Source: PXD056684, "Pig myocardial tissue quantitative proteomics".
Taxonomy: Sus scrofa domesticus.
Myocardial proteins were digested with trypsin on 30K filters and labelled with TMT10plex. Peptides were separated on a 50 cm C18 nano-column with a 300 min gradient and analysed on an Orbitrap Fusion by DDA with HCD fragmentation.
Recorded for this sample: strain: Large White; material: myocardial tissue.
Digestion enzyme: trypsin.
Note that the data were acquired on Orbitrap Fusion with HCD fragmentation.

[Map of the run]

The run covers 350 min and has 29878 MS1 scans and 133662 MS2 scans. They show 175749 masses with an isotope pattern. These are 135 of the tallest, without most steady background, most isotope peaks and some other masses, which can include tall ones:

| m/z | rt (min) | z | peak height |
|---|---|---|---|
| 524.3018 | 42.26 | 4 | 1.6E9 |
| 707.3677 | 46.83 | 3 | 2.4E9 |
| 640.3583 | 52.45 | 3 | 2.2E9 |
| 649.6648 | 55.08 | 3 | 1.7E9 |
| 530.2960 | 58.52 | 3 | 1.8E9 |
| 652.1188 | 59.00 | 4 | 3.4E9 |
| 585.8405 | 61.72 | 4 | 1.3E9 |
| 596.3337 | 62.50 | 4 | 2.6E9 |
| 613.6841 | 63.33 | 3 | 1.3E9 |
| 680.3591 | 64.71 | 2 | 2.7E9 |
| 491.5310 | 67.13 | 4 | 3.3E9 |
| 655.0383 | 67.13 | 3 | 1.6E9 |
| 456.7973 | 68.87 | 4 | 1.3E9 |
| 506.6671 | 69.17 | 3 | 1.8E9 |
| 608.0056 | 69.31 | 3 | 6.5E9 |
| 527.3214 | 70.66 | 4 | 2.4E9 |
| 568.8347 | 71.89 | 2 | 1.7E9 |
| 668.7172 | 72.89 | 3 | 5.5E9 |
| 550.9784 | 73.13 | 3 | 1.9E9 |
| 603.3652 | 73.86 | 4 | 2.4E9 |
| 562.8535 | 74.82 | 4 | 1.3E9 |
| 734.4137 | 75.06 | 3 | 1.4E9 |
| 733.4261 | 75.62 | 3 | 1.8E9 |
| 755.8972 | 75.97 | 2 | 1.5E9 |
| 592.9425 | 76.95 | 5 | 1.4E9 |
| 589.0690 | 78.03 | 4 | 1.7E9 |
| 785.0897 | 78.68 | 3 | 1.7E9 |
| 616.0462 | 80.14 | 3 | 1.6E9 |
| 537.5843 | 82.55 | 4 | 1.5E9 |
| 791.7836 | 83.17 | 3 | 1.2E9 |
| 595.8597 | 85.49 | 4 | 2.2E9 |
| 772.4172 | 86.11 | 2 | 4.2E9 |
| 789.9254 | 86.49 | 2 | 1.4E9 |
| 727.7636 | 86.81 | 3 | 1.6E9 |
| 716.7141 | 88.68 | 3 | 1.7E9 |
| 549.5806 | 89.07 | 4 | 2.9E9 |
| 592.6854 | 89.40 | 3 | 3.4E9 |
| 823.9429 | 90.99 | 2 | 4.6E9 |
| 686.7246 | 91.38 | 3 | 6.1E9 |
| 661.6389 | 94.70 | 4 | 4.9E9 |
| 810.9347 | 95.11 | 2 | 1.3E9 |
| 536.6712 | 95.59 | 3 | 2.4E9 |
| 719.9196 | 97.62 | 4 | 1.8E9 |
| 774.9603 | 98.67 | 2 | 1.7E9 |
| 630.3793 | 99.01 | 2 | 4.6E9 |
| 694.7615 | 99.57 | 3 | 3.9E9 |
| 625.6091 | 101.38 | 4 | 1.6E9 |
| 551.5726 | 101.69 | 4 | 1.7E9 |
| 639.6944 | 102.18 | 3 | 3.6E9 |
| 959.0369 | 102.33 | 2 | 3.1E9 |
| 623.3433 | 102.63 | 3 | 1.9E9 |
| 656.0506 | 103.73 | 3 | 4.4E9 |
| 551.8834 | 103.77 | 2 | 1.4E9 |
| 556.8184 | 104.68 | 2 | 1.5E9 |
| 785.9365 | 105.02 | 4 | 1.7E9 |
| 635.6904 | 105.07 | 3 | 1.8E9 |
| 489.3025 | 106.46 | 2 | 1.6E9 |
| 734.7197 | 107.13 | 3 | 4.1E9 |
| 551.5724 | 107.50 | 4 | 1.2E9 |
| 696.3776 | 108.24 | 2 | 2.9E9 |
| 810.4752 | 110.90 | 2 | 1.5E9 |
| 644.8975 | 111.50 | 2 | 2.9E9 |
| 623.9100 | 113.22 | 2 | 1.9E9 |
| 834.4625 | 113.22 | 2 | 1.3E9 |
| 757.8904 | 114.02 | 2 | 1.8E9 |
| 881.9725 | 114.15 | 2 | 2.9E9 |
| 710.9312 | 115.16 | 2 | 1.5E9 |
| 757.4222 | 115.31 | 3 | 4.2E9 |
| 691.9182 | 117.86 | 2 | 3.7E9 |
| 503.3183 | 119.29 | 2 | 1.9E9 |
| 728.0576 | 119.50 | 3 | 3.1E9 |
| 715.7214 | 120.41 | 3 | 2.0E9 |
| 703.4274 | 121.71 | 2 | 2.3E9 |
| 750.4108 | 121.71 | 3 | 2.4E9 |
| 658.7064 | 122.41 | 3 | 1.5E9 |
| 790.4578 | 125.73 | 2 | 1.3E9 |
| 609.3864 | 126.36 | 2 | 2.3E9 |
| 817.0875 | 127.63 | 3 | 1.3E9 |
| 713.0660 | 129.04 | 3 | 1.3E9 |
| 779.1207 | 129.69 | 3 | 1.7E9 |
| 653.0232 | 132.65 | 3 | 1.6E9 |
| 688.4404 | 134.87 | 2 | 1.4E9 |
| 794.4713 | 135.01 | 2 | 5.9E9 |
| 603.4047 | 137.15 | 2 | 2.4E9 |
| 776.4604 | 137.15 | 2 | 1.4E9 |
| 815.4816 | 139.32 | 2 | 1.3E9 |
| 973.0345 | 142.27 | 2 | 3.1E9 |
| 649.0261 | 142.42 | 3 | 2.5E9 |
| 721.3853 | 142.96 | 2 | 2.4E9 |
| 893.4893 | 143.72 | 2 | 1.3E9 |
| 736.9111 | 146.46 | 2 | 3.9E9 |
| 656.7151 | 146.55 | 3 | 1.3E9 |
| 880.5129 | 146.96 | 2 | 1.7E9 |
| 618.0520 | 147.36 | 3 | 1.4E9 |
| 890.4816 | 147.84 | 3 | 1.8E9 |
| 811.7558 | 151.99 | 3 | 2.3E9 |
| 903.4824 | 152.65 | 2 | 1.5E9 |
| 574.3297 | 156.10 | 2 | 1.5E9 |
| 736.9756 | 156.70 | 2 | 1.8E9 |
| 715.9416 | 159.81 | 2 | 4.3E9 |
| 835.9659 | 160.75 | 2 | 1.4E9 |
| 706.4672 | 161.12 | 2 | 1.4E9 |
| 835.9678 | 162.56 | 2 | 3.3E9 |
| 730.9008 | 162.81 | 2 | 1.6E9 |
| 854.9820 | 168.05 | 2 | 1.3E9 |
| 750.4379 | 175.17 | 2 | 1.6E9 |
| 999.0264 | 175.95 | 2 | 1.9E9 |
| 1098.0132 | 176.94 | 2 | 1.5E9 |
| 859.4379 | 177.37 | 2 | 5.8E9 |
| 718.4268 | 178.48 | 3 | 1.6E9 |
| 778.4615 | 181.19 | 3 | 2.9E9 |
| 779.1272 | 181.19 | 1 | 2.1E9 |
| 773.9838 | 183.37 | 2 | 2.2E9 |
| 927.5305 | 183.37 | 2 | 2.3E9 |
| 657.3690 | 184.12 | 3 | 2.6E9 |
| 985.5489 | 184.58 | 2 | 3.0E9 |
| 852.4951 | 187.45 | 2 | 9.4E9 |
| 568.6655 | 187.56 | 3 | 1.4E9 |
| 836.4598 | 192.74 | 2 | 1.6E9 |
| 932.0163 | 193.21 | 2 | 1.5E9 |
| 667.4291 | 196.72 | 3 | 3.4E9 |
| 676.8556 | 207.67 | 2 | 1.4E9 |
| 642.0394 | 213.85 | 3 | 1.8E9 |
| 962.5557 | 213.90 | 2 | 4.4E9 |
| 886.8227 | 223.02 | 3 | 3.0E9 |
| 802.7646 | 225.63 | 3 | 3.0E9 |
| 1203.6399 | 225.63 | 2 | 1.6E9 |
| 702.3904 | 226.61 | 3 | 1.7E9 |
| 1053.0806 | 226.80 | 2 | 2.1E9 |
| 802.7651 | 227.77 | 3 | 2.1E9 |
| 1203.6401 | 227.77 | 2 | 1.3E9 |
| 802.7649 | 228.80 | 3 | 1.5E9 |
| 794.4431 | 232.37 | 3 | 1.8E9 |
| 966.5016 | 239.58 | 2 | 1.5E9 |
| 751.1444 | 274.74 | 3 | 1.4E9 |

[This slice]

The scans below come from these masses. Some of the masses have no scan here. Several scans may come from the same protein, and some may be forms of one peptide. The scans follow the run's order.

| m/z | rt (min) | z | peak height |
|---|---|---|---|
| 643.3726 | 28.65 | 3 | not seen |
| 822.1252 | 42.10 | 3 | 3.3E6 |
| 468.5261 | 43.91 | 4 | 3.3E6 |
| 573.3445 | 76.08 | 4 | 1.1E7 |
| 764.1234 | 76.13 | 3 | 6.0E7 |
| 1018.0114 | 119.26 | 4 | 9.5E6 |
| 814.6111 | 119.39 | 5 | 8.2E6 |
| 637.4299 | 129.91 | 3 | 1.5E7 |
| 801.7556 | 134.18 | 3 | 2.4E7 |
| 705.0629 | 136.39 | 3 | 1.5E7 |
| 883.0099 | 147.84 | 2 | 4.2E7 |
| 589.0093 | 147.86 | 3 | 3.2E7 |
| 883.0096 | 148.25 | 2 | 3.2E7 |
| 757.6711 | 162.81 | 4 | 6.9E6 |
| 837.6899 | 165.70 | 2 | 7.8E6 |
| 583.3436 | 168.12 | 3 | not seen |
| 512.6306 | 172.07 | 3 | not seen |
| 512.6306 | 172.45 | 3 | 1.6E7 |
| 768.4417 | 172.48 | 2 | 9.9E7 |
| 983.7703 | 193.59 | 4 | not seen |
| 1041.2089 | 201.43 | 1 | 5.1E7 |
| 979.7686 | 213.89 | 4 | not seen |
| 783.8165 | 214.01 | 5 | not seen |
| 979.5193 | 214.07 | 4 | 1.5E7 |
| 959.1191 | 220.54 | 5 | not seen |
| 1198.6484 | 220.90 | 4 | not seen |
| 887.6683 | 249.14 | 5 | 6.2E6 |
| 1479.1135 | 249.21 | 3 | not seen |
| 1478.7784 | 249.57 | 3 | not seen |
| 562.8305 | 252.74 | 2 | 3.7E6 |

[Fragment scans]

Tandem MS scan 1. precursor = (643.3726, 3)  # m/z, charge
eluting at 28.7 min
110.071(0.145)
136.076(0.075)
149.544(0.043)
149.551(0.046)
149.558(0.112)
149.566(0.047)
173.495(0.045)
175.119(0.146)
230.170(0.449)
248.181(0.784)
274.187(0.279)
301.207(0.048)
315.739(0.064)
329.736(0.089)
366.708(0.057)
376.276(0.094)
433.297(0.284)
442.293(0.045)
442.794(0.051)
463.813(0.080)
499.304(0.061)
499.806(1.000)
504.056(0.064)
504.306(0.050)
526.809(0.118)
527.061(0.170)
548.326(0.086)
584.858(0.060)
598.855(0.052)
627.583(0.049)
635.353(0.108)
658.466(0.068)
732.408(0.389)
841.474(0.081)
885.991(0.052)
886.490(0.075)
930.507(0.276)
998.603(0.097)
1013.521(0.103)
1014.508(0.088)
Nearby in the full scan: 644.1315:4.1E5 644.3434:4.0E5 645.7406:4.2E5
Candidate: (tmt)-AK(tmt)PQDPTPSDGK(tmt) (prob. 0.99)
Source protein: Calpastatin (CAST, P12675)
Interpreted peaks:
- y1+, 376.276
- y2+, 433.297
- y3+, 548.326
- y4+, 635.353
- y5+, 732.408
- y5++, 366.708
- y7+, 930.507
- b1+, 301.207
- b2+, 658.466
- b2++, 329.736
- b4++, 442.293
- b5+, 998.603
- b5++, 499.806
- b7++, 598.855
- whole tag, 230.170

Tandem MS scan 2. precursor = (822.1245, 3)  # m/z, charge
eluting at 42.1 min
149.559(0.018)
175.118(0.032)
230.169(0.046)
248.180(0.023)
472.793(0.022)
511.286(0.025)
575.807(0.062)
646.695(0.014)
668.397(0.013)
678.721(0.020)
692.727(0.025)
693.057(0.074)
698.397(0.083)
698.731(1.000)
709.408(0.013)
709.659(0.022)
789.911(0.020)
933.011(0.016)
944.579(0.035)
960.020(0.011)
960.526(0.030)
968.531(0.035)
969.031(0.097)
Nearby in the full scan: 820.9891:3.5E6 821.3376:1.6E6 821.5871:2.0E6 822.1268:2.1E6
Candidate: (tmt)-VHFPLVPENEEDPSLK(tmt)R (prob. 0.60) or none of these (prob. 0.40)
Source protein: Shroom family member 3 (A0A8D1BYP6), if the peptide is right
Interpreted peaks:
- y1+, 175.118
- y6+, 944.579
- y6++, 472.793
- whole tag, 230.169

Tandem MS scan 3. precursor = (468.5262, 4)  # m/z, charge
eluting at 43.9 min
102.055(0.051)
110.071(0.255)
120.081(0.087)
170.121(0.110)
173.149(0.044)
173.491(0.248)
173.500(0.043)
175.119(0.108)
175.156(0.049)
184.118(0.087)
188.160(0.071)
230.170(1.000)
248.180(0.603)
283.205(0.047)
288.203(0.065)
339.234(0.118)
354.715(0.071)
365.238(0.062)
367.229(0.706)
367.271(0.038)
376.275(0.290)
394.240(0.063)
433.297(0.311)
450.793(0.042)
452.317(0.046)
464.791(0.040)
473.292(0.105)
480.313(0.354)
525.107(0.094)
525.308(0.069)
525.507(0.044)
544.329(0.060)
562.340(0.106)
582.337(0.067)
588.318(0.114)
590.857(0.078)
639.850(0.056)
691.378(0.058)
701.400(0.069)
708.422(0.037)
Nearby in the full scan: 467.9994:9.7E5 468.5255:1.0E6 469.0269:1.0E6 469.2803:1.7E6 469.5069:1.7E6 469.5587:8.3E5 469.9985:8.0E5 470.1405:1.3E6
Candidate: (tmt)-HLLDK(tmt)DEEGK(tmt) (prob. 0.99)
Source protein: Calpastatin (CAST, P12675)
Interpreted peaks:
- y1+, 376.275
- y2+, 433.297
- y3+, 562.340
- y4+, 691.378
- y6++, 582.337
- y7++, 639.850
- b1+, 367.229
- b1++, 184.118
- b2+, 480.313
- b4+, 708.422
- b4++, 354.715
- b6++, 590.857
- b6+++, 394.240
- y3-H2O+, 544.329
- a1+, 339.234
- a2+, 452.317
- int DK(tmt), 473.292
- int DK(tmt)D, 588.318
- int LDK(tmt)D, 701.400
- immonium E, 102.055
- immonium H, 110.071
- whole tag, 230.170

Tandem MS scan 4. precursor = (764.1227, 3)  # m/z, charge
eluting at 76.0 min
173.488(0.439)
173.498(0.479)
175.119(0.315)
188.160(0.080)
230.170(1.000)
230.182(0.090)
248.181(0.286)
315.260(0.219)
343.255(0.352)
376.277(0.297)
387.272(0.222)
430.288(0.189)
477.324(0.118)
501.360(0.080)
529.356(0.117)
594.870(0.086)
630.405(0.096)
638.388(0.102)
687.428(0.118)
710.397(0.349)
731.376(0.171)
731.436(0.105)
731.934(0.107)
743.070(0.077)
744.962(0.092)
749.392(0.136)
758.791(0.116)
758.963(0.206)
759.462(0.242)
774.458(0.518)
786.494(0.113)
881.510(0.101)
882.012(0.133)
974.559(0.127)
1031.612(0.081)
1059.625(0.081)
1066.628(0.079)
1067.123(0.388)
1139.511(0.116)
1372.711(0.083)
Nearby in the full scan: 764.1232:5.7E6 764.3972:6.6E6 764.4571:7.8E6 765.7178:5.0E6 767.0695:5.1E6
Candidate: (tmt)-LSVTGVSAASGK(tmt)PAETK(tmt) (prob. 0.99)
Source protein: Calpastatin (CAST, P12675)
Interpreted peaks:
- y1+, 376.277
- y2+, 477.324
- y5+, 774.458
- y7++, 594.870
- y8++, 638.388
- y14++, 881.510
- y16++, 974.559
- b1+, 343.255
- b2+, 430.288
- b3+, 529.356
- b4+, 630.405
- b5+, 687.428
- b6+, 786.494
- b12++, 758.963
- a1+, 315.260
- a3+, 501.360
- whole tag, 230.170
- b12++ isotope, 759.462
- y14++ isotope, 882.012

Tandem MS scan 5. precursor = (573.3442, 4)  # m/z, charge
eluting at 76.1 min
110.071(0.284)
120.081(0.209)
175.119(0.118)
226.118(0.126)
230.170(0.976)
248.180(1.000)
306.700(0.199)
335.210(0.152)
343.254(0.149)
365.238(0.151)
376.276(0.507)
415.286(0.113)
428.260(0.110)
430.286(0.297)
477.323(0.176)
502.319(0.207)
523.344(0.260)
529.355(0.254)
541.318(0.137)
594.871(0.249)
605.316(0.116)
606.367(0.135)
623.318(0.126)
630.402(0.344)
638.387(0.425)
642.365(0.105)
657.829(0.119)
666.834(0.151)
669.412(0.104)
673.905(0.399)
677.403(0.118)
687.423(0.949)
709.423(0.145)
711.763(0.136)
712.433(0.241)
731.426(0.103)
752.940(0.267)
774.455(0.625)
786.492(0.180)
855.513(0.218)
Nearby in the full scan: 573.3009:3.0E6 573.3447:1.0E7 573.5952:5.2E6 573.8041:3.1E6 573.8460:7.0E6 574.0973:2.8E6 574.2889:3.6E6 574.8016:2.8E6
The same neutral mass as scan 4, in a different charge state and at about the same time. Recurring here: that scan's b4+, b5+, b6+, y1+, y2+, y5+, y7++ and y8++.
Candidate: (tmt)-LSVTGVSAASGK(tmt)PAETK(tmt) (prob. 0.99)
Source protein: Calpastatin (CAST, P12675)
Interpreted peaks:
- y1+, 376.276
- y2+, 477.323
- y3+, 606.367
- y4+, 677.403
- y5+, 774.455
- y7++, 594.871
- y8++, 638.387
- y9++, 673.905
- y10++, 709.423
- y11++, 752.940
- b1+, 343.254
- b2+, 430.286
- b3+, 529.355
- b4+, 630.402
- b5+, 687.423
- b6+, 786.492
- b5-H2O+, 669.412
- b7-H2O+, 855.513
- int GK(tmt), 415.286
- int SGK(tmt), 502.319
- whole tag, 230.170

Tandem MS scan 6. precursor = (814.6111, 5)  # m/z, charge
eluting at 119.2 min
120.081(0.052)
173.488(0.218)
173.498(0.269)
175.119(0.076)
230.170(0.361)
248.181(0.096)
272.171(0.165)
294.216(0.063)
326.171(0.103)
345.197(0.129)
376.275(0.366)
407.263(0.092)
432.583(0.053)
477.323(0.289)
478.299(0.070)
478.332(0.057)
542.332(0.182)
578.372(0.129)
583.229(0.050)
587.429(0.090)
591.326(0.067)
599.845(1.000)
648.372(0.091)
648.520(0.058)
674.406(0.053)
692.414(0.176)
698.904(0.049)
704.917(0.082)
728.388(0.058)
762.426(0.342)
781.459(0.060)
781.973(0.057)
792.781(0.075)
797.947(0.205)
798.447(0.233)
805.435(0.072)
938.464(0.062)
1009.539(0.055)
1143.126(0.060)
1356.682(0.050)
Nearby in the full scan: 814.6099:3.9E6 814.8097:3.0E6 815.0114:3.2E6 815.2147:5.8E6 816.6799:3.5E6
Candidate: (tmt)-K(tmt)PEAAQDPIDALSGDFDRC(cam)PSTTETSENTTK(tmt) (prob. 0.90)
Source protein: Calpastatin (CAST, P12675)
Interpreted peaks:
- y1+, 376.275
- y2+, 477.323
- y3+, 578.372
- y4+, 692.414
- y7+, 1009.539
- b1+, 587.429
- b1++, 294.216
- b3++, 407.263
- b5++, 478.299
- b6++, 542.332
- b7++, 599.845
- b8++, 648.372
- b9++, 704.917
- b10++, 762.426
- b11++, 797.947
- y4-H2O+, 674.406
- b7-NH3++, 591.326
- b21-NH3++, 1356.682
- int DPI, 326.171
- immonium F, 120.081
- whole tag, 230.170
- b11++ isotope, 798.447

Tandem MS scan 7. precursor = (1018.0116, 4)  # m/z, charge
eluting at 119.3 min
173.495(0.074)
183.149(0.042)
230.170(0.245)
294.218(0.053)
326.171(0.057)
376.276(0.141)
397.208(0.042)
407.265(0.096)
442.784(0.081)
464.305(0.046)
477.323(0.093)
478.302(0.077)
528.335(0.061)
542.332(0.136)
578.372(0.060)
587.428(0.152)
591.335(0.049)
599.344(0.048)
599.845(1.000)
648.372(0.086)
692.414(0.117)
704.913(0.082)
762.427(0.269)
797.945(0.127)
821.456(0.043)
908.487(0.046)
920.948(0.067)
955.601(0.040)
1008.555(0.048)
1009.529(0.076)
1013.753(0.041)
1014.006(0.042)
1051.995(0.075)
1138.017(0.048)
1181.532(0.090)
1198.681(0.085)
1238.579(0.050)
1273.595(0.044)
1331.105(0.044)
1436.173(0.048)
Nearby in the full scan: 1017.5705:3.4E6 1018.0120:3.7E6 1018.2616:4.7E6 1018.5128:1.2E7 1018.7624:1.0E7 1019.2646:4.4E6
Same neutral mass as scan 6, at another charge and at about the same time. The peaks in common include that scan's b9++, b10++, b11++, y1+, y2+, y3+, y4+ and y7+.
Candidate: (tmt)-K(tmt)PEAAQDPIDALSGDFDRC(cam)PSTTETSENTTK(tmt) (prob. 0.99)
Source protein: Calpastatin (CAST, P12675)
Interpreted peaks:
- y1+, 376.276
- y2+, 477.323
- y3+, 578.372
- y4+, 692.414
- y5+, 821.456
- y6+, 908.487
- y7+, 1009.529
- y14++, 920.948
- y16++, 1051.995
- y18++, 1138.017
- y19++, 1181.532
- y21++, 1273.595
- y22++, 1331.105
- y24++, 1436.173
- b1+, 587.428
- b1++, 294.218
- b3++, 407.265
- b4++, 442.784
- b5+, 955.601
- b5++, 478.302
- b6++, 542.332
- b7+, 1198.681
- b7++, 599.845
- b8++, 648.372
- b9++, 704.913
- b10++, 762.427
- b11++, 797.945
- b7-NH3++, 591.335
- p-NH3++++, 1013.753
- int DPI, 326.171
- int PIDA, 397.208
- whole tag, 230.170
- p-NH3++++ isotope, 1014.006

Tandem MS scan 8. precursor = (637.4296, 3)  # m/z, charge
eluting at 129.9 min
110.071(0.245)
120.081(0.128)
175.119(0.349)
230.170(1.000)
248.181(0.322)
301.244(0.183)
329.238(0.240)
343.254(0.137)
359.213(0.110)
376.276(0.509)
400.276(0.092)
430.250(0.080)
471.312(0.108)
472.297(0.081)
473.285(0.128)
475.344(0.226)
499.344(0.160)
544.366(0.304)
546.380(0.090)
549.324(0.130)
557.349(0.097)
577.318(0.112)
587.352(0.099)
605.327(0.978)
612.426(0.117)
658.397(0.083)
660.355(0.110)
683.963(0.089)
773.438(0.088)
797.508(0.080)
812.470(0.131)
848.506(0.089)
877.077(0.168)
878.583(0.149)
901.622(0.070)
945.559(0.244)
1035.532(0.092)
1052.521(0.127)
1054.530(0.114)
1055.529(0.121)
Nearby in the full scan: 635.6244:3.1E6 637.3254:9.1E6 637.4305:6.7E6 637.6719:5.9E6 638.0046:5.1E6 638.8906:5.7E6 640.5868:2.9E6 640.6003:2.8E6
Candidate: (tmt)-LQVNLLVK(tmt)PAK(tmt) (prob. 0.99)
Source protein: Platelet glycoprotein 4 (CD36, A0A0B8RW07)
Interpreted peaks:
- y1+, 376.276
- y3+, 544.366
- y4+, 901.622
- b1+, 343.254
- b2+, 471.312
- b5+, 797.508
- b8++, 683.963
- whole tag, 230.170
Looks chimeric with: (tmt)-VLDTPGPPQNLAVK(tmt) (3+, m/z 636.38): y2+ 475.344, y3+ 546.380, b3+ 557.349, b4+ 658.397, b6+ 812.470

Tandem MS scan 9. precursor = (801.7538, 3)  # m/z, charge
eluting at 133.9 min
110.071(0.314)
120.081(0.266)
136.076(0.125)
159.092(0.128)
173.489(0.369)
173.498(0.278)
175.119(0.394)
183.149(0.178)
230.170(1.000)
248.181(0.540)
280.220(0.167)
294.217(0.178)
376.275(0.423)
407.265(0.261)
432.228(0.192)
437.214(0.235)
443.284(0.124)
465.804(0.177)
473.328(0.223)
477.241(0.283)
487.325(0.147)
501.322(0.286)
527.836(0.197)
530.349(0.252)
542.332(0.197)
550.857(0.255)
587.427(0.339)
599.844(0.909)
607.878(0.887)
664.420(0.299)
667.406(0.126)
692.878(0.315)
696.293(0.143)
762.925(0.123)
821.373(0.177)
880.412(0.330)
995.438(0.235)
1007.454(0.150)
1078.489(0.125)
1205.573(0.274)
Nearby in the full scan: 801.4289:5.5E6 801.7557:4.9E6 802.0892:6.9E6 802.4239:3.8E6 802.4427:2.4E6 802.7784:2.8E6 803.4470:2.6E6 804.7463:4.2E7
Compared with scan 7, the neutral mass is about 1665.78 Da lighter. The peaks in common include that scan's b1+, b1++, b3++, b6++ and b7++.
Candidate: (tmt)-K(tmt)PEAAQDPIDALSGDFDR (prob. 0.99)
Source protein: Calpastatin (CAST, P12675)
Interpreted peaks:
- y1+, 175.119
- y3+, 437.214
- y6+, 696.293
- y8+, 880.412
- y9+, 995.438
- y11+, 1205.573
- b1+, 587.427
- b1++, 294.217
- b3++, 407.265
- b6++, 542.332
- b7++, 599.844
- immonium F, 120.081
- whole tag, 230.170

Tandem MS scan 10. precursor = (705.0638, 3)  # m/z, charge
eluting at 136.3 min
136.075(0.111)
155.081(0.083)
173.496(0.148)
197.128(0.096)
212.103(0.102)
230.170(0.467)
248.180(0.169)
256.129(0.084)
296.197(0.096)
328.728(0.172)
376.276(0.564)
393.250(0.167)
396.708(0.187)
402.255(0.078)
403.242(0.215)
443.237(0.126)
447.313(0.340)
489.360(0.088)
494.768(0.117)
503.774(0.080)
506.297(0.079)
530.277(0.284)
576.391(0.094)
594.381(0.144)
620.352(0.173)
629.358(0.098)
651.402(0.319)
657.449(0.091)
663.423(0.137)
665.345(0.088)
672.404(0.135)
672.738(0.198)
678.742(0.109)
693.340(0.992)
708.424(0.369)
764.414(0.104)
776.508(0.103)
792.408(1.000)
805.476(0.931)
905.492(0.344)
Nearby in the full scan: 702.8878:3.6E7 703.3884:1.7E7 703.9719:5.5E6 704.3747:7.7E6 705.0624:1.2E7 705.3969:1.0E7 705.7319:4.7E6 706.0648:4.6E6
Candidate: (tmt)-K(tmt)S(ph)EPELDLSSIK(tmt) (prob. 0.98)
Source protein: Calpastatin (CAST, P12675)
Interpreted peaks:
- y1+, 376.276
- y2+, 489.360
- y3+, 576.391
- y4+, 663.423
- y5+, 776.508
- b2-H3PO4++, 328.728
- b3-H3PO4++, 393.250
- b5-H3PO4++, 506.297
- b7-H3PO4++, 620.352
- p-H3PO4+++, 672.404
- whole tag, 230.170
- p-H3PO4+++ isotope, 672.738

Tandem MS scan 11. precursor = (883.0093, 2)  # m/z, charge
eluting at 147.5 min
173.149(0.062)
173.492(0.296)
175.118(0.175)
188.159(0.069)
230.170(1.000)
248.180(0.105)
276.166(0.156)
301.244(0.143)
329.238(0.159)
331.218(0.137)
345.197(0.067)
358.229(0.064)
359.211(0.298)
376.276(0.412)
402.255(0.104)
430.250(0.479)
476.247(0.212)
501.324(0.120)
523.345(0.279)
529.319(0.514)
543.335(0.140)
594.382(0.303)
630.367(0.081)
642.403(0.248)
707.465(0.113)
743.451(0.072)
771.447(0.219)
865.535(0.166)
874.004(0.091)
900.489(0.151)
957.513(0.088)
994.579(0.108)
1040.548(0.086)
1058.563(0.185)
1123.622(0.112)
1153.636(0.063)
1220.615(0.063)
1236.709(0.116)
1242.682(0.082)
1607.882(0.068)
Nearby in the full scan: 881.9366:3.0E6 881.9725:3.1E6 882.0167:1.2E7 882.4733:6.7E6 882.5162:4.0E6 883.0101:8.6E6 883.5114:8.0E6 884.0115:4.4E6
Candidate: (tmt)-EAVLEEGTIAFK(tmt) (prob. 0.99)
Source protein: Platelet glycoprotein 4 (CD36, A0A0B8RW07)
Interpreted peaks:
- y1+, 376.276
- y2+, 523.345
- y3+, 594.382
- y4+, 707.465
- y6+, 865.535
- y7+, 994.579
- y8+, 1123.622
- y9+, 1236.709
- b1+, 359.211
- b2+, 430.250
- b3+, 529.319
- b4+, 642.403
- b5+, 771.447
- b6+, 900.489
- b7+, 957.513
- b8+, 1058.563
- b10+, 1242.682
- b8-H2O+, 1040.548
- b9-H2O+, 1153.636
- a1+, 331.218
- a2+, 402.255
- a3+, 501.324
- p-H2O++, 874.004
- whole tag, 230.170
Looks chimeric with: (tmt)-VVDSLQTSLDAETR (2+, m/z 881.97): y1+ 175.118, y2+ 276.166, y4+ 476.247, b3+ 543.335, b4+ 630.367, b5+ 743.451, y11+ 1220.615

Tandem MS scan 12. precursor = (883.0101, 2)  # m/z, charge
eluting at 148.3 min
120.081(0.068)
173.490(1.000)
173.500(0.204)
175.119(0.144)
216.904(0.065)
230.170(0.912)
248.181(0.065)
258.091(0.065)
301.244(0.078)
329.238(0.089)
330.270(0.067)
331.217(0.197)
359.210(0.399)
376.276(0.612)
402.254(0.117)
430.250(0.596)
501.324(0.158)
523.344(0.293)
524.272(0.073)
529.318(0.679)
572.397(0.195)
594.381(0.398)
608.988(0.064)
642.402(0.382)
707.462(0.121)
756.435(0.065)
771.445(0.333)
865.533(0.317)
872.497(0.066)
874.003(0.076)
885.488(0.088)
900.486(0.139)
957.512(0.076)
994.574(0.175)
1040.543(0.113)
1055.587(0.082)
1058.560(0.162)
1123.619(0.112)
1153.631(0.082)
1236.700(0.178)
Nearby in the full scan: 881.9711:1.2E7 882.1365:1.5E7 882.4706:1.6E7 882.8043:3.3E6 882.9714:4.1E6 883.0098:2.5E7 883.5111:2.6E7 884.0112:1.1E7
Same precursor as scan 11. Shared peaks include scan 11's y1+, y2+, y3+, y4+, y6+, y7+, y8+ and y9+.
Candidate: (tmt)-EAVLEEGTIAFK(tmt) (prob. 0.99)
Source protein: Platelet glycoprotein 4 (CD36, A0A0B8RW07)
Interpreted peaks:
- y1+, 376.276
- y2+, 523.344
- y3+, 594.381
- y4+, 707.462
- y6+, 865.533
- y7+, 994.574
- y8+, 1123.619
- y9+, 1236.700
- b1+, 359.210
- b2+, 430.250
- b3+, 529.318
- b4+, 642.402
- b5+, 771.445
- b6+, 900.486
- b7+, 957.512
- b8+, 1058.560
- b8-H2O+, 1040.543
- b9-H2O+, 1153.631
- a1+, 331.217
- a2+, 402.254
- a3+, 501.324
- a6+, 872.497
- p-H2O++, 874.003
- immonium F, 120.081
- whole tag, 230.170

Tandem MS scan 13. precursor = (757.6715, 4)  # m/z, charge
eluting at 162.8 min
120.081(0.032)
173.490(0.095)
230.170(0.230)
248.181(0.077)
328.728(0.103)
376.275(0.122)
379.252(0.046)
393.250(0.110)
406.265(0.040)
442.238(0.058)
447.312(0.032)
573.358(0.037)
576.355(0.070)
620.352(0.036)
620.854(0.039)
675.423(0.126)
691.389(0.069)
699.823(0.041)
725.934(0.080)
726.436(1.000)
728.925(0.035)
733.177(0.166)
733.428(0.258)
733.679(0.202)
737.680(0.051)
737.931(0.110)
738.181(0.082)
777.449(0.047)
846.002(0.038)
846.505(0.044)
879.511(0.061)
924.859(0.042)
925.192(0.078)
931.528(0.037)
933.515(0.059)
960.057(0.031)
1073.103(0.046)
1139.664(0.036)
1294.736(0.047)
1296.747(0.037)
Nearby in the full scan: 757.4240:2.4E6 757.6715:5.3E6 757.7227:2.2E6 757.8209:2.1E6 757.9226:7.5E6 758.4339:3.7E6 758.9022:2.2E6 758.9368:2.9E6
Candidate: (tmt)-K(tmt)S(ph)EPELDLSSIK(tmt)EIDEAK(tmt) (prob. 0.99)
Source protein: Calpastatin (CAST, P12675)
Interpreted peaks:
- y1+, 376.275
- y2+, 447.312
- y3+, 576.355
- y6+, 933.515
- y11++, 846.002
- y13++, 960.057
- y15++, 1073.103
- b3++, 442.238
- b2-H3PO4++, 328.728
- b3-H3PO4++, 393.250
- b7-H3PO4++, 620.352
- a2+, 726.436
- p-H3PO4++++, 733.177
- whole tag, 230.170
- b7-H3PO4++ isotope, 620.854
- p-H3PO4++++ isotope, 733.428
- p-H3PO4++++ 2nd isotope, 733.679
- y11++ isotope, 846.505

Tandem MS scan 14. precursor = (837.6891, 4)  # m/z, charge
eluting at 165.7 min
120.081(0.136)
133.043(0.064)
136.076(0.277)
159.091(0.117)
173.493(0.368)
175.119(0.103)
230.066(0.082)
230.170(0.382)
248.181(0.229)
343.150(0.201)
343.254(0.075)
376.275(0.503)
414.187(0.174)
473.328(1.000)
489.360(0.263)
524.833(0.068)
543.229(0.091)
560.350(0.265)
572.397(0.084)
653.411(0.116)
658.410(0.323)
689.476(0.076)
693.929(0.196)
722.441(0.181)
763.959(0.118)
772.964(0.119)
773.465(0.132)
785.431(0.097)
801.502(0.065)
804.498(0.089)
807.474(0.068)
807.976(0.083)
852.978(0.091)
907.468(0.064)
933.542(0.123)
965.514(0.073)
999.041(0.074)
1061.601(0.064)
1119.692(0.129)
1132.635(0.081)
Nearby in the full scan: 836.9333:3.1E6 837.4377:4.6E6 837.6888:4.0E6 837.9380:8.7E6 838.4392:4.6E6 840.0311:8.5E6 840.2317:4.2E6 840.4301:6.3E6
Candidate: unidentified

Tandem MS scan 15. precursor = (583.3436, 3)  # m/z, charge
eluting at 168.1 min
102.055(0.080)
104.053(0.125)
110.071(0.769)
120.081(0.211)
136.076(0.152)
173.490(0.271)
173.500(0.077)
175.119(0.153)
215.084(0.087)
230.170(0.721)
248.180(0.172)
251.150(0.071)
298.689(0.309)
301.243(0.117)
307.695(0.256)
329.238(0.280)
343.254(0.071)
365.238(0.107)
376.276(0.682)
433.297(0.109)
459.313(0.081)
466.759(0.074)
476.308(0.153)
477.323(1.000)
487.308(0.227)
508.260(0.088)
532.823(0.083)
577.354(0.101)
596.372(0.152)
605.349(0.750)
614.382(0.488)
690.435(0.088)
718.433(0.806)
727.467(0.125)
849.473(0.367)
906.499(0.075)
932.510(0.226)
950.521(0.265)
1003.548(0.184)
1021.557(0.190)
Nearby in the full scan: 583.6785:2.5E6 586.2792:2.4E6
Candidate: (tmt)-VFELMTALHTK(tmt) (prob. 0.99)
Source protein: Proteasome activator complex subunit 1 (PSME1, Q64L94)
Interpreted peaks:
- y1+, 376.276
- y2+, 477.323
- y3+, 614.382
- y3++, 307.695
- y4+, 727.467
- b1+, 329.238
- b2+, 476.308
- b3+, 605.349
- b4+, 718.433
- b5+, 849.473
- b6+, 950.521
- b7+, 1021.557
- y2-H2O+, 459.313
- y3-H2O+, 596.372
- y3-H2O++, 298.689
- b6-H2O+, 932.510
- b7-H2O+, 1003.548
- a1+, 301.243
- a3+, 577.354
- a4+, 690.435
- int LH, 251.150
- immonium E, 102.055
- immonium M, 104.053
- immonium H, 110.071
- immonium F, 120.081
- whole tag, 230.170

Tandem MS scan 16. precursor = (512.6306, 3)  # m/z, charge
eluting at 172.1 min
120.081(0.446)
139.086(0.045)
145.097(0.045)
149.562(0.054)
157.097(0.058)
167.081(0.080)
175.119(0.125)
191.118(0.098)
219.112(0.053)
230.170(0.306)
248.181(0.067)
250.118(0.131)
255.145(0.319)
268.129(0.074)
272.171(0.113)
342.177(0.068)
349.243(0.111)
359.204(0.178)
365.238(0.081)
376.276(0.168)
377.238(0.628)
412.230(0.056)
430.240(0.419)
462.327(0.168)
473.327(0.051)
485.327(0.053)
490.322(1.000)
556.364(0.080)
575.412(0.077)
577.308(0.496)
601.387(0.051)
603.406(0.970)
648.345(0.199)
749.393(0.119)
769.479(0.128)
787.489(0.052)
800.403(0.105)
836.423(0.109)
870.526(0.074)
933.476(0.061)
Candidate: (tmt)-FILPSTAFASPR (prob. 0.99)
Source protein: Platelet glycoprotein 4 (CD36, A0A0B8RW07)
Interpreted peaks:
- y1+, 175.119
- y2+, 272.171
- y3+, 359.204
- y4+, 430.240
- y5+, 577.308
- y6+, 648.345
- y7+, 749.393
- y8+, 836.423
- y9+, 933.476
- b1+, 377.238
- b2+, 490.322
- b3+, 603.406
- b5+, 787.489
- y2-NH3+, 255.145
- y3-NH3+, 342.177
- y4-H2O+, 412.230
- b5-H2O+, 769.479
- b6-H2O+, 870.526
- a1+, 349.243
- a2+, 462.327
- a3+, 575.412
- int AF-CO, 191.118
- int AF, 219.112
- immonium F, 120.081
- whole tag, 230.170

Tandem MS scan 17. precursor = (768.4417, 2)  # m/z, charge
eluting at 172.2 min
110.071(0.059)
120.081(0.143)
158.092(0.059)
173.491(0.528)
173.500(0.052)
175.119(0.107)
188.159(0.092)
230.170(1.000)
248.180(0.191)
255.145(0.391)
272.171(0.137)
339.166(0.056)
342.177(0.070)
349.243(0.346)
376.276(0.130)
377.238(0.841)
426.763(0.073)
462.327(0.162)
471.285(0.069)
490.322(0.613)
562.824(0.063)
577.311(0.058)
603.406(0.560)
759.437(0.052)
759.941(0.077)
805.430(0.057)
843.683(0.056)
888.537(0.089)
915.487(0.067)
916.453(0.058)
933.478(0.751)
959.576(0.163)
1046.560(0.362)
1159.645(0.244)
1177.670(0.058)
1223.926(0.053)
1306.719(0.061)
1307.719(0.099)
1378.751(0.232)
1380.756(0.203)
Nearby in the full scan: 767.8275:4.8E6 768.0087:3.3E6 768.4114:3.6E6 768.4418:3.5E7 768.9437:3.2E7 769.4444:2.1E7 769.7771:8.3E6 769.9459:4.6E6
Same neutral mass as scan 16, at another charge and at about the same time. Shared peaks include scan 16's b1+, b2+, b3+, y1+, y2+, y5+ and y9+.
Candidate: (tmt)-FILPSTAFASPR (prob. 0.99)
Source protein: Platelet glycoprotein 4 (CD36, A0A0B8RW07)
Interpreted peaks:
- y1+, 175.119
- y2+, 272.171
- y5+, 577.311
- y9+, 933.478
- y10+, 1046.560
- y11+, 1159.645
- b1+, 377.238
- b2+, 490.322
- b3+, 603.406
- b6+, 888.537
- b7+, 959.576
- b9+, 1177.670
- y1-NH3+, 158.092
- y2-NH3+, 255.145
- y3-NH3+, 342.177
- y9-NH3+, 916.453
- a1+, 349.243
- a2+, 462.327
- p-H2O++, 759.437
- immonium F, 120.081
- whole tag, 230.170
- p-H2O++ isotope, 759.941

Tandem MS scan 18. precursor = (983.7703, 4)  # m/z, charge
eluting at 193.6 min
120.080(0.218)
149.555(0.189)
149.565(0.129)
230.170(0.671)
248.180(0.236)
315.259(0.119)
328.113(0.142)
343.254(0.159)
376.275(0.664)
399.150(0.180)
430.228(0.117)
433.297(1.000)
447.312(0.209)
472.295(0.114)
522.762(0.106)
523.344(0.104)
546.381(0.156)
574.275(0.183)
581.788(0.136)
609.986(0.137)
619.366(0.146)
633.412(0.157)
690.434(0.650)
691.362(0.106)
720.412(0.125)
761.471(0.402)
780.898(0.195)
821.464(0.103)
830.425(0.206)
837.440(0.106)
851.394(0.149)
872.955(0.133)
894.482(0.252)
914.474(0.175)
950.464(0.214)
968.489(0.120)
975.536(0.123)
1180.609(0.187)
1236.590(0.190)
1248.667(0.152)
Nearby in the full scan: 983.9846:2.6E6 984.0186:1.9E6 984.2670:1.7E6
Candidate: (tmt)-TSLC(cam)C(cam)VQSAPPK(tmt)PATGM(ox)VPDDAVEALAGSLGK(tmt) with an M+1 precursor (prob. 0.70) or (tmt)-TSLC(cam)C(cam)VQSAPPK(tmt)P(ox)ATGMVPDDAVEALAGSLGK(tmt) with an M+1 precursor (prob. 0.10) or none of these (prob. 0.20)
Too few site-determining ions to place the modification firmly.
Source protein: Calpastatin (CAST, P12675)
Interpreted peaks (first sequence):
- y1+, 376.275
- y2+, 433.297
- y3+, 546.381
- y4+, 633.412
- y5+, 690.434
- y6+, 761.471
- b4+, 691.362
- b5+, 851.394
- b6+, 950.464
- b9+, 1236.590
- b12++, 894.482
- b18++, 1180.609
- int PDD, 328.113
- int PDDA, 399.150
- whole tag, 230.170

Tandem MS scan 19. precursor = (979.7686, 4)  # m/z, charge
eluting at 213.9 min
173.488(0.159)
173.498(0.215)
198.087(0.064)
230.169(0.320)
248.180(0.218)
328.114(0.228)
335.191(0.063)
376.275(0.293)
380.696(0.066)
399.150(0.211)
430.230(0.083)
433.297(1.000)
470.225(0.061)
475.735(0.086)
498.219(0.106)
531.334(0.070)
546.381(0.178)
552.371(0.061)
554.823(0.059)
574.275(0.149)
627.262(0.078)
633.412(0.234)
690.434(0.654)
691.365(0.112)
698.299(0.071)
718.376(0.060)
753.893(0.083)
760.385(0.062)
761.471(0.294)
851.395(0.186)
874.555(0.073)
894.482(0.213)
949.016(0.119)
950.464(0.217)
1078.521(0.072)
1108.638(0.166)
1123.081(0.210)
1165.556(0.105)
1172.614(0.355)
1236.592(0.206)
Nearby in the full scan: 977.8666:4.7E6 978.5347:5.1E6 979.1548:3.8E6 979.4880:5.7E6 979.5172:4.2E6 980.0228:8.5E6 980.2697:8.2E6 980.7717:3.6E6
Candidate: (tmt)-TSLC(cam)C(cam)VQSAPPK(tmt)PATGMVPDDAVEALAGSLGK(tmt) with an M+1 precursor (prob. 0.99)
Source protein: Calpastatin (CAST, P12675)
Interpreted peaks:
- y1+, 376.275
- y2+, 433.297
- y3+, 546.381
- y4+, 633.412
- y5+, 690.434
- y6+, 761.471
- y7+, 874.555
- b3+, 531.334
- b4+, 691.365
- b5+, 851.395
- b6+, 950.464
- b7+, 1078.521
- b8+, 1165.556
- b9+, 1236.592
- b12++, 894.482
- b17++, 1123.081
- b18++, 1172.614
- int PDD, 328.114
- int PDDA, 399.150
- int PDDAV, 498.219
- int PPK(tmt), 552.371
- int PDDAVE, 627.262
- whole tag, 230.169

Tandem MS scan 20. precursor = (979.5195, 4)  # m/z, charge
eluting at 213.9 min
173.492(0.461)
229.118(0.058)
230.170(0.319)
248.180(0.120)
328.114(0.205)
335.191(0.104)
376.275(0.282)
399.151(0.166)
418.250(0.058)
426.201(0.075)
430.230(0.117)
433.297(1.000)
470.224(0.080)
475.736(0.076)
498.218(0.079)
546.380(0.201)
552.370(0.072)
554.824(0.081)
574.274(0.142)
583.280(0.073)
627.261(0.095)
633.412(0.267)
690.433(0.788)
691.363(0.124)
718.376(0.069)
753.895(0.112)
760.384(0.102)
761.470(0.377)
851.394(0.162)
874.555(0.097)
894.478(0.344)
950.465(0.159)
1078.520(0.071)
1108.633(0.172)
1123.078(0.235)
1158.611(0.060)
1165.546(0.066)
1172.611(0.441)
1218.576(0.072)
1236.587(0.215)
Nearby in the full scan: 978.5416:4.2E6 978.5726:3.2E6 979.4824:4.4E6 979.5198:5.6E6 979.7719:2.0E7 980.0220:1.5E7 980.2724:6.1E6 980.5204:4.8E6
Candidate: (tmt)-TSLC(cam)C(cam)VQSAPPK(tmt)PATGMVPDDAVEALAGSLGK(tmt) (prob. 0.99)
Source protein: Calpastatin (CAST, P12675)
Interpreted peaks:
- y1+, 376.275
- y2+, 433.297
- y3+, 546.380
- y4+, 633.412
- y5+, 690.433
- y6+, 761.470
- y7+, 874.555
- b2+, 418.250
- b4+, 691.363
- b5+, 851.394
- b6+, 950.465
- b7+, 1078.520
- b8+, 1165.546
- b9+, 1236.587
- b12++, 894.478
- b17++, 1123.078
- b18++, 1172.611
- b9-H2O+, 1218.576
- int VE, 229.118
- int PDD, 328.114
- int PDDA, 399.151
- int PDDAV, 498.218
- int PPK(tmt), 552.370
- int PDDAVE, 627.261
- whole tag, 230.170

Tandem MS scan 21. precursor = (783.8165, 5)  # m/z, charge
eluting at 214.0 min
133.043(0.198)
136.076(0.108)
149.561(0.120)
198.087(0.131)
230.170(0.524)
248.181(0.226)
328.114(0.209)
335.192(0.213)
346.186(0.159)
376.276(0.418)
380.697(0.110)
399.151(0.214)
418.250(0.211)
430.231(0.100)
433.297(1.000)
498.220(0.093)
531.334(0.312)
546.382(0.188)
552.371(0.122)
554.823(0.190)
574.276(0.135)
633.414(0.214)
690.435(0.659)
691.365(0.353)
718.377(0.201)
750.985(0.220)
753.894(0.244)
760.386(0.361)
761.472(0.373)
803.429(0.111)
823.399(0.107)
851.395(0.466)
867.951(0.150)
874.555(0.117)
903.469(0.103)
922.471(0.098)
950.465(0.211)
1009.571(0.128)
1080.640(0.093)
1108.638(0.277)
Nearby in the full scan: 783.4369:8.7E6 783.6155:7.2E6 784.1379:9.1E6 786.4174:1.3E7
Same neutral mass as scan 20, at another charge and at about the same time. Shared peaks include scan 20's b6+, y1+, y2+, y3+, y4+, y5+, y6+ and y7+.
Candidate: (tmt)-TSLC(cam)C(cam)VQSAPPK(tmt)PATGMVPDDAVEALAGSLGK(tmt) (prob. 0.90)
Source protein: Calpastatin (CAST, P12675)
Interpreted peaks:
- y1+, 376.276
- y2+, 433.297
- y3+, 546.382
- y4+, 633.414
- y5+, 690.435
- y6+, 761.472
- y7+, 874.555
- b2+, 418.250
- b3+, 531.334
- b4+, 691.365
- b5+, 851.395
- b6+, 950.465
- a5+, 823.399
- a6+, 922.471
- int PDD, 328.114
- int PDDA, 399.151
- int PDDAV, 498.220
- int PPK(tmt), 552.371
- immonium C(cam), 133.043
- whole tag, 230.170

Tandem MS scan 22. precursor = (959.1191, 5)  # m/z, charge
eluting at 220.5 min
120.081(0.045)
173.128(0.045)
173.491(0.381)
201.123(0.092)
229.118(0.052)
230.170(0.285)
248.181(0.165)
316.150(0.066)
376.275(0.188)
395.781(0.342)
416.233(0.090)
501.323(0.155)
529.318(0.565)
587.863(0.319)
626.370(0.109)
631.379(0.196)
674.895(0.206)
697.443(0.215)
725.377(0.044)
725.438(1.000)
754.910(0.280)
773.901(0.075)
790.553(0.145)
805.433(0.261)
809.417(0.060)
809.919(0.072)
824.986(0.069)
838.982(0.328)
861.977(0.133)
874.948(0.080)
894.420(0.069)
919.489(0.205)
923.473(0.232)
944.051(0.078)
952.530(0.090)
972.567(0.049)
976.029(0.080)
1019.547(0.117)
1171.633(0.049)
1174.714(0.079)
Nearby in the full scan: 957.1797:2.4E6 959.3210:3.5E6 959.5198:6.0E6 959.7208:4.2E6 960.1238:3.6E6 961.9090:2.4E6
Candidate: (tmt)-EGIPVPPPDTSK(tmt)PLGPDDAIDALSLDLTC(cam)SSPTADGK(tmt)K(tmt) (prob. 0.99)
Source protein: Calpastatin (CAST, P12675)
Interpreted peaks:
- y1+, 376.275
- y3+, 790.553
- y3++, 395.781
- y7+, 1174.714
- y7++, 587.863
- y8++, 631.379
- y9++, 674.895
- y10++, 754.910
- y11++, 805.433
- y12++, 861.977
- y13++, 919.489
- y14++, 976.029
- y15++, 1019.547
- b2+, 416.233
- b3+, 529.318
- b4+, 626.370
- b5+, 725.438
- b12++, 838.982
- b14++, 944.051
- b15++, 972.567
- b19++, 1171.633
- a3+, 501.323
- a5+, 697.443
- int LS-CO, 173.128
- int LS, 201.123
- int ID, 229.118
- int SLD, 316.150
- whole tag, 230.170

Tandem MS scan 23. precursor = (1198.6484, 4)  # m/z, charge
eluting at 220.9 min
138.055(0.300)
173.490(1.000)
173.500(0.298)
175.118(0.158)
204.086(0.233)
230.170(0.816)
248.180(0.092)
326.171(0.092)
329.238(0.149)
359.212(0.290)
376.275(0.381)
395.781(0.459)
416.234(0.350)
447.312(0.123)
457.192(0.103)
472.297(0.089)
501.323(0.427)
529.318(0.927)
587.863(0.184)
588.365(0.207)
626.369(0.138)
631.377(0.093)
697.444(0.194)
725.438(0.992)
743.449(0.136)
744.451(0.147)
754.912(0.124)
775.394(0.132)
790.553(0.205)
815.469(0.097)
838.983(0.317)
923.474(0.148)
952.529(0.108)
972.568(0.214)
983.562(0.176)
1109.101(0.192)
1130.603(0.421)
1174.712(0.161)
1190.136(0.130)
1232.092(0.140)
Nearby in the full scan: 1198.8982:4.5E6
The same neutral mass as scan 22, in a different charge state and at about the same time. The peaks in common include that scan's b15++, y1+, y3+, y3++, y7+, y7++, y8++ and y10++.
Candidate: (tmt)-EGIPVPPPDTSK(tmt)PLGPDDAIDALSLDLTC(cam)SSPTADGK(tmt)K(tmt) (prob. 0.90)
Source protein: Calpastatin (CAST, P12675)
Interpreted peaks:
- y1+, 376.275
- y3+, 790.553
- y3++, 395.781
- y7+, 1174.712
- y7++, 587.863
- y8++, 631.377
- y10++, 754.912
- y37++++, 1109.101
- b1+, 359.212
- b2+, 416.234
- b3+, 529.318
- b4+, 626.369
- b5+, 725.438
- b12++, 838.983
- b15++, 972.568
- a3+, 501.323
- a5+, 697.444
- whole tag, 230.170
- y7++ isotope, 588.365

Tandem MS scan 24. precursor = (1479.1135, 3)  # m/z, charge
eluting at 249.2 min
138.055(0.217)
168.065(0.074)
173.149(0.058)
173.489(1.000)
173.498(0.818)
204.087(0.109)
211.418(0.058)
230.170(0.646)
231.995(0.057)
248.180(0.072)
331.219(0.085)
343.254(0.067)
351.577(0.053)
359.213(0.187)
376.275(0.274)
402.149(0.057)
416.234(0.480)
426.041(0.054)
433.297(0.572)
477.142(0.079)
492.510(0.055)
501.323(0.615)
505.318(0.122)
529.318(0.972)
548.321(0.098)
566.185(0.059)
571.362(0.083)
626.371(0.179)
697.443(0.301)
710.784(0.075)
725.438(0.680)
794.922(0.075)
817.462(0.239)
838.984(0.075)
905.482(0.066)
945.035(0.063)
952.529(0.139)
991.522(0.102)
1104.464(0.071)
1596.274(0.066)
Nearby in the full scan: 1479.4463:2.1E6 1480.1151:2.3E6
Candidate: (tmt)-EGIPVPPPDTSK(tmt)PLGPDDAIDALSLDLTC(cam)SSPTADGK(tmt) with an M+1 precursor (prob. 0.90)
Source protein: Calpastatin (CAST, P12675)
Interpreted peaks:
- y1+, 376.275
- y2+, 433.297
- y3+, 548.321
- y6+, 817.462
- y8+, 991.522
- b1+, 359.213
- b2+, 416.234
- b3+, 529.318
- b4+, 626.371
- b5+, 725.438
- b12++, 838.984
- a1+, 331.219
- a3+, 501.323
- a5+, 697.443
- whole tag, 230.170

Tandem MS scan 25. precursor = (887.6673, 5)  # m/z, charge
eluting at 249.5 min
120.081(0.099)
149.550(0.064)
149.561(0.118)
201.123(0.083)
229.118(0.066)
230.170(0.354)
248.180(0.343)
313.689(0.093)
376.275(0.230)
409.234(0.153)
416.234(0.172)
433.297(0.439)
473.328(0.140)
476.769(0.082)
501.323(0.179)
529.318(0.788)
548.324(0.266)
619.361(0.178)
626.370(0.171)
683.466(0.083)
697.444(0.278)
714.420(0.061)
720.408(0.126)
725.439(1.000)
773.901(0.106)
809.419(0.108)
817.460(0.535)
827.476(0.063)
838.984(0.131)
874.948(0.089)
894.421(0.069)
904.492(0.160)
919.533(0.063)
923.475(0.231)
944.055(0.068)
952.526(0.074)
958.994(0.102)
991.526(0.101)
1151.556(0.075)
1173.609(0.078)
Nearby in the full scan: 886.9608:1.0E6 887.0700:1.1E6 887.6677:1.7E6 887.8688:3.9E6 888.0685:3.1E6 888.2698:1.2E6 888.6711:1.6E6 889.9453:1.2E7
Relative to scan 22, this peptide measures about 357.26 Da lighter. Shared peaks include scan 22's b2+, b3+, b4+, b5+, b12++, b14++ and y1+. Moved by the same mass, divided by the ion's charge: that scan's y3+ to 433.297 (y2+ here), y7+ to 817.460 (y6+ here), y7++ to 409.234 (y6++ here).
Candidate: (tmt)-EGIPVPPPDTSK(tmt)PLGPDDAIDALSLDLTC(cam)SSPTADGK(tmt) (prob. 0.90)
Source protein: Calpastatin (CAST, P12675)
Interpreted peaks:
- y1+, 376.275
- y2+, 433.297
- y3+, 548.324
- y4+, 619.361
- y5+, 720.408
- y6+, 817.460
- y6++, 409.234
- y7+, 904.492
- y8+, 991.526
- y9+, 1151.556
- b2+, 416.234
- b3+, 529.318
- b4+, 626.370
- b5+, 725.439
- b12++, 838.984
- b14++, 944.055
- a3+, 501.323
- a5+, 697.444
- int LS, 201.123
- int ID, 229.118
- whole tag, 230.170

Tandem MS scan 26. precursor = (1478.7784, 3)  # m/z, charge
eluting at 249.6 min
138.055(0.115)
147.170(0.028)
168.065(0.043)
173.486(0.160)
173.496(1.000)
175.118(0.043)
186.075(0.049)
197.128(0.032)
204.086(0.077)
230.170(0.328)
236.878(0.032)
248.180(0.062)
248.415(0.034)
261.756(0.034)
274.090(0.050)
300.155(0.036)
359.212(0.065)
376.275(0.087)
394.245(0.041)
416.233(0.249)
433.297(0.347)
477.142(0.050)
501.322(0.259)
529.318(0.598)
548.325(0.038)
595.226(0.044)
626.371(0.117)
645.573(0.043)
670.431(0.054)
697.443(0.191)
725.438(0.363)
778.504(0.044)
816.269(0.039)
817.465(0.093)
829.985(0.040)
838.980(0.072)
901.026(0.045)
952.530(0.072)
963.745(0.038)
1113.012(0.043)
The same neutral mass as scan 25, in a different charge state and at about the same time. Recurring here: that scan's b3+, b4+, b5+, b12++, y1+, y2+, y3+ and y6+.
Candidate: (tmt)-EGIPVPPPDTSK(tmt)PLGPDDAIDALSLDLTC(cam)SSPTADGK(tmt) (prob. 0.90)
Source protein: Calpastatin (CAST, P12675)
Interpreted peaks:
- y1+, 376.275
- y2+, 433.297
- y3+, 548.325
- y6+, 817.465
- b1+, 359.212
- b2+, 416.233
- b3+, 529.318
- b4+, 626.371
- b5+, 725.438
- b12++, 838.980
- b12-H2O++, 829.985
- a3+, 501.322
- a5+, 697.443
- int PV, 197.128
- int DAI, 300.155
- whole tag, 230.170

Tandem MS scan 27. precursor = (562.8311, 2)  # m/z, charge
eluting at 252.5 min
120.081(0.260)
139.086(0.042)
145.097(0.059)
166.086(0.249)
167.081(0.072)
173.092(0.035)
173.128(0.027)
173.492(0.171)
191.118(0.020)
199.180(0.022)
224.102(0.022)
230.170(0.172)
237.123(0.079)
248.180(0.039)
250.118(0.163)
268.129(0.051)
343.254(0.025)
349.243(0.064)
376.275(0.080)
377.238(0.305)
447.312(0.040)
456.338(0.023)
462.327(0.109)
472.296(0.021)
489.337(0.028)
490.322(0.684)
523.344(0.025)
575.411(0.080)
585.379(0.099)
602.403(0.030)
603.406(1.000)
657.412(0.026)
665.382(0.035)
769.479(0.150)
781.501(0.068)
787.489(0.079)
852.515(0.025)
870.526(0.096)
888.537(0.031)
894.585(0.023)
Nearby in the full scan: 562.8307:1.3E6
Against scan 17, the neutral mass is about 411.22 Da lighter. Recurring here: that scan's b1+, b2+, b3+ and b6+. Moved by the same mass: that scan's y5+ to 166.086 (y1+ here).
Candidate: (tmt)-FILPSTAF (prob. 0.99)
Source protein: Platelet glycoprotein 4 (CD36, A0A0B8RW07)
Interpreted peaks:
- y1+, 166.086
- y2+, 237.123
- b1+, 377.238
- b2+, 490.322
- b3+, 603.406
- b5+, 787.489
- b6+, 888.537
- b5-H2O+, 769.479
- b6-H2O+, 870.526
- a1+, 349.243
- a2+, 462.327
- a3+, 575.411
- int TA-CO, 145.097
- int TA, 173.092
- immonium F, 120.081
- whole tag, 230.170

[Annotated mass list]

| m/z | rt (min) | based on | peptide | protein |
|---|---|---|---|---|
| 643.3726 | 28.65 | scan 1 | (tmt)-AK(tmt)PQDPTPSDGK(tmt) | CAST |
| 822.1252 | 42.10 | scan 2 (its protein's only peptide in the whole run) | (tmt)-VHFPLVPENEEDPSLK(tmt)R (uncertain) | Shroom family member 3 (A0A8D1BYP6), if the peptide is right (rests on one peptide) |
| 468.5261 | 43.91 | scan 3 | (tmt)-HLLDK(tmt)DEEGK(tmt) | CAST |
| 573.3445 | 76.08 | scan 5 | (tmt)-LSVTGVSAASGK(tmt)PAETK(tmt) | CAST |
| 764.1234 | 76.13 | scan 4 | (tmt)-LSVTGVSAASGK(tmt)PAETK(tmt) | CAST |
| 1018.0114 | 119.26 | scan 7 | (tmt)-K(tmt)PEAAQDPIDALSGDFDRC(cam)PSTTETSENTTK(tmt) | CAST |
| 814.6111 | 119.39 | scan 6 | (tmt)-K(tmt)PEAAQDPIDALSGDFDRC(cam)PSTTETSENTTK(tmt) | CAST |
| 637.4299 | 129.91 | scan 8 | (tmt)-LQVNLLVK(tmt)PAK(tmt) | CD36 |
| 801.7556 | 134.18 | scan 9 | (tmt)-K(tmt)PEAAQDPIDALSGDFDR | CAST |
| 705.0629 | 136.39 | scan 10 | (tmt)-K(tmt)S(ph)EPELDLSSIK(tmt) | CAST |
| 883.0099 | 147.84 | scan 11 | (tmt)-EAVLEEGTIAFK(tmt) | CD36 |
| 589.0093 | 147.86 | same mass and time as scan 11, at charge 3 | (tmt)-EAVLEEGTIAFK(tmt) | CD36 |
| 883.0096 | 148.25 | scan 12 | (tmt)-EAVLEEGTIAFK(tmt) | CD36 |
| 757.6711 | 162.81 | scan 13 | (tmt)-K(tmt)S(ph)EPELDLSSIK(tmt)EIDEAK(tmt) | CAST |
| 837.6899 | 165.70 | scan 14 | unassigned | - |
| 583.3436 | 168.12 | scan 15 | (tmt)-VFELMTALHTK(tmt) | PSME1 |
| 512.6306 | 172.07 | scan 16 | (tmt)-FILPSTAFASPR | CD36 |
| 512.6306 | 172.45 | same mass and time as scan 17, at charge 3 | (tmt)-FILPSTAFASPR | CD36 |
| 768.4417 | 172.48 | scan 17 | (tmt)-FILPSTAFASPR | CD36 |
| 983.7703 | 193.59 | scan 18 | (tmt)-TSLC(cam)C(cam)VQSAPPK(tmt)PATGM(ox)VPDDAVEALAGSLGK(tmt) with an M+1 precursor (site uncertain) | CAST |
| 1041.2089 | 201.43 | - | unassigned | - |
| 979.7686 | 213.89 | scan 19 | (tmt)-TSLC(cam)C(cam)VQSAPPK(tmt)PATGMVPDDAVEALAGSLGK(tmt) with an M+1 precursor | CAST |
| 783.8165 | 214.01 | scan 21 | (tmt)-TSLC(cam)C(cam)VQSAPPK(tmt)PATGMVPDDAVEALAGSLGK(tmt) | CAST |
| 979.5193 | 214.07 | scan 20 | (tmt)-TSLC(cam)C(cam)VQSAPPK(tmt)PATGMVPDDAVEALAGSLGK(tmt) | CAST |
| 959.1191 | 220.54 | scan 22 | (tmt)-EGIPVPPPDTSK(tmt)PLGPDDAIDALSLDLTC(cam)SSPTADGK(tmt)K(tmt) | CAST |
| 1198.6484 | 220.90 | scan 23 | (tmt)-EGIPVPPPDTSK(tmt)PLGPDDAIDALSLDLTC(cam)SSPTADGK(tmt)K(tmt) | CAST |
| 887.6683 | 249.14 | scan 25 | (tmt)-EGIPVPPPDTSK(tmt)PLGPDDAIDALSLDLTC(cam)SSPTADGK(tmt) | CAST |
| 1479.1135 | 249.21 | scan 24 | (tmt)-EGIPVPPPDTSK(tmt)PLGPDDAIDALSLDLTC(cam)SSPTADGK(tmt) with an M+1 precursor | CAST |
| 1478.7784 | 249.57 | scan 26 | (tmt)-EGIPVPPPDTSK(tmt)PLGPDDAIDALSLDLTC(cam)SSPTADGK(tmt) | CAST |
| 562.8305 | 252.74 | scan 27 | (tmt)-FILPSTAF | CD36 |

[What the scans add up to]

- Scans 1, 3, 4, 5, 6, 7, 9, 10, 13, 18, 19, 20, 21, 22, 23, 24, 25 and 26: 10 peptides of Calpastatin (CAST, P12675). These scans cover residues 101-129, 214-251, 305-322, 413-444, 620-629 and 643-673 of its 713 residues.
- Scans 8, 11, 12, 16, 17 and 27: 4 peptides of Platelet glycoprotein 4 (CD36, A0A0B8RW07). These scans cover residues 41-52, 293-304 and 387-397 of its 472 residues.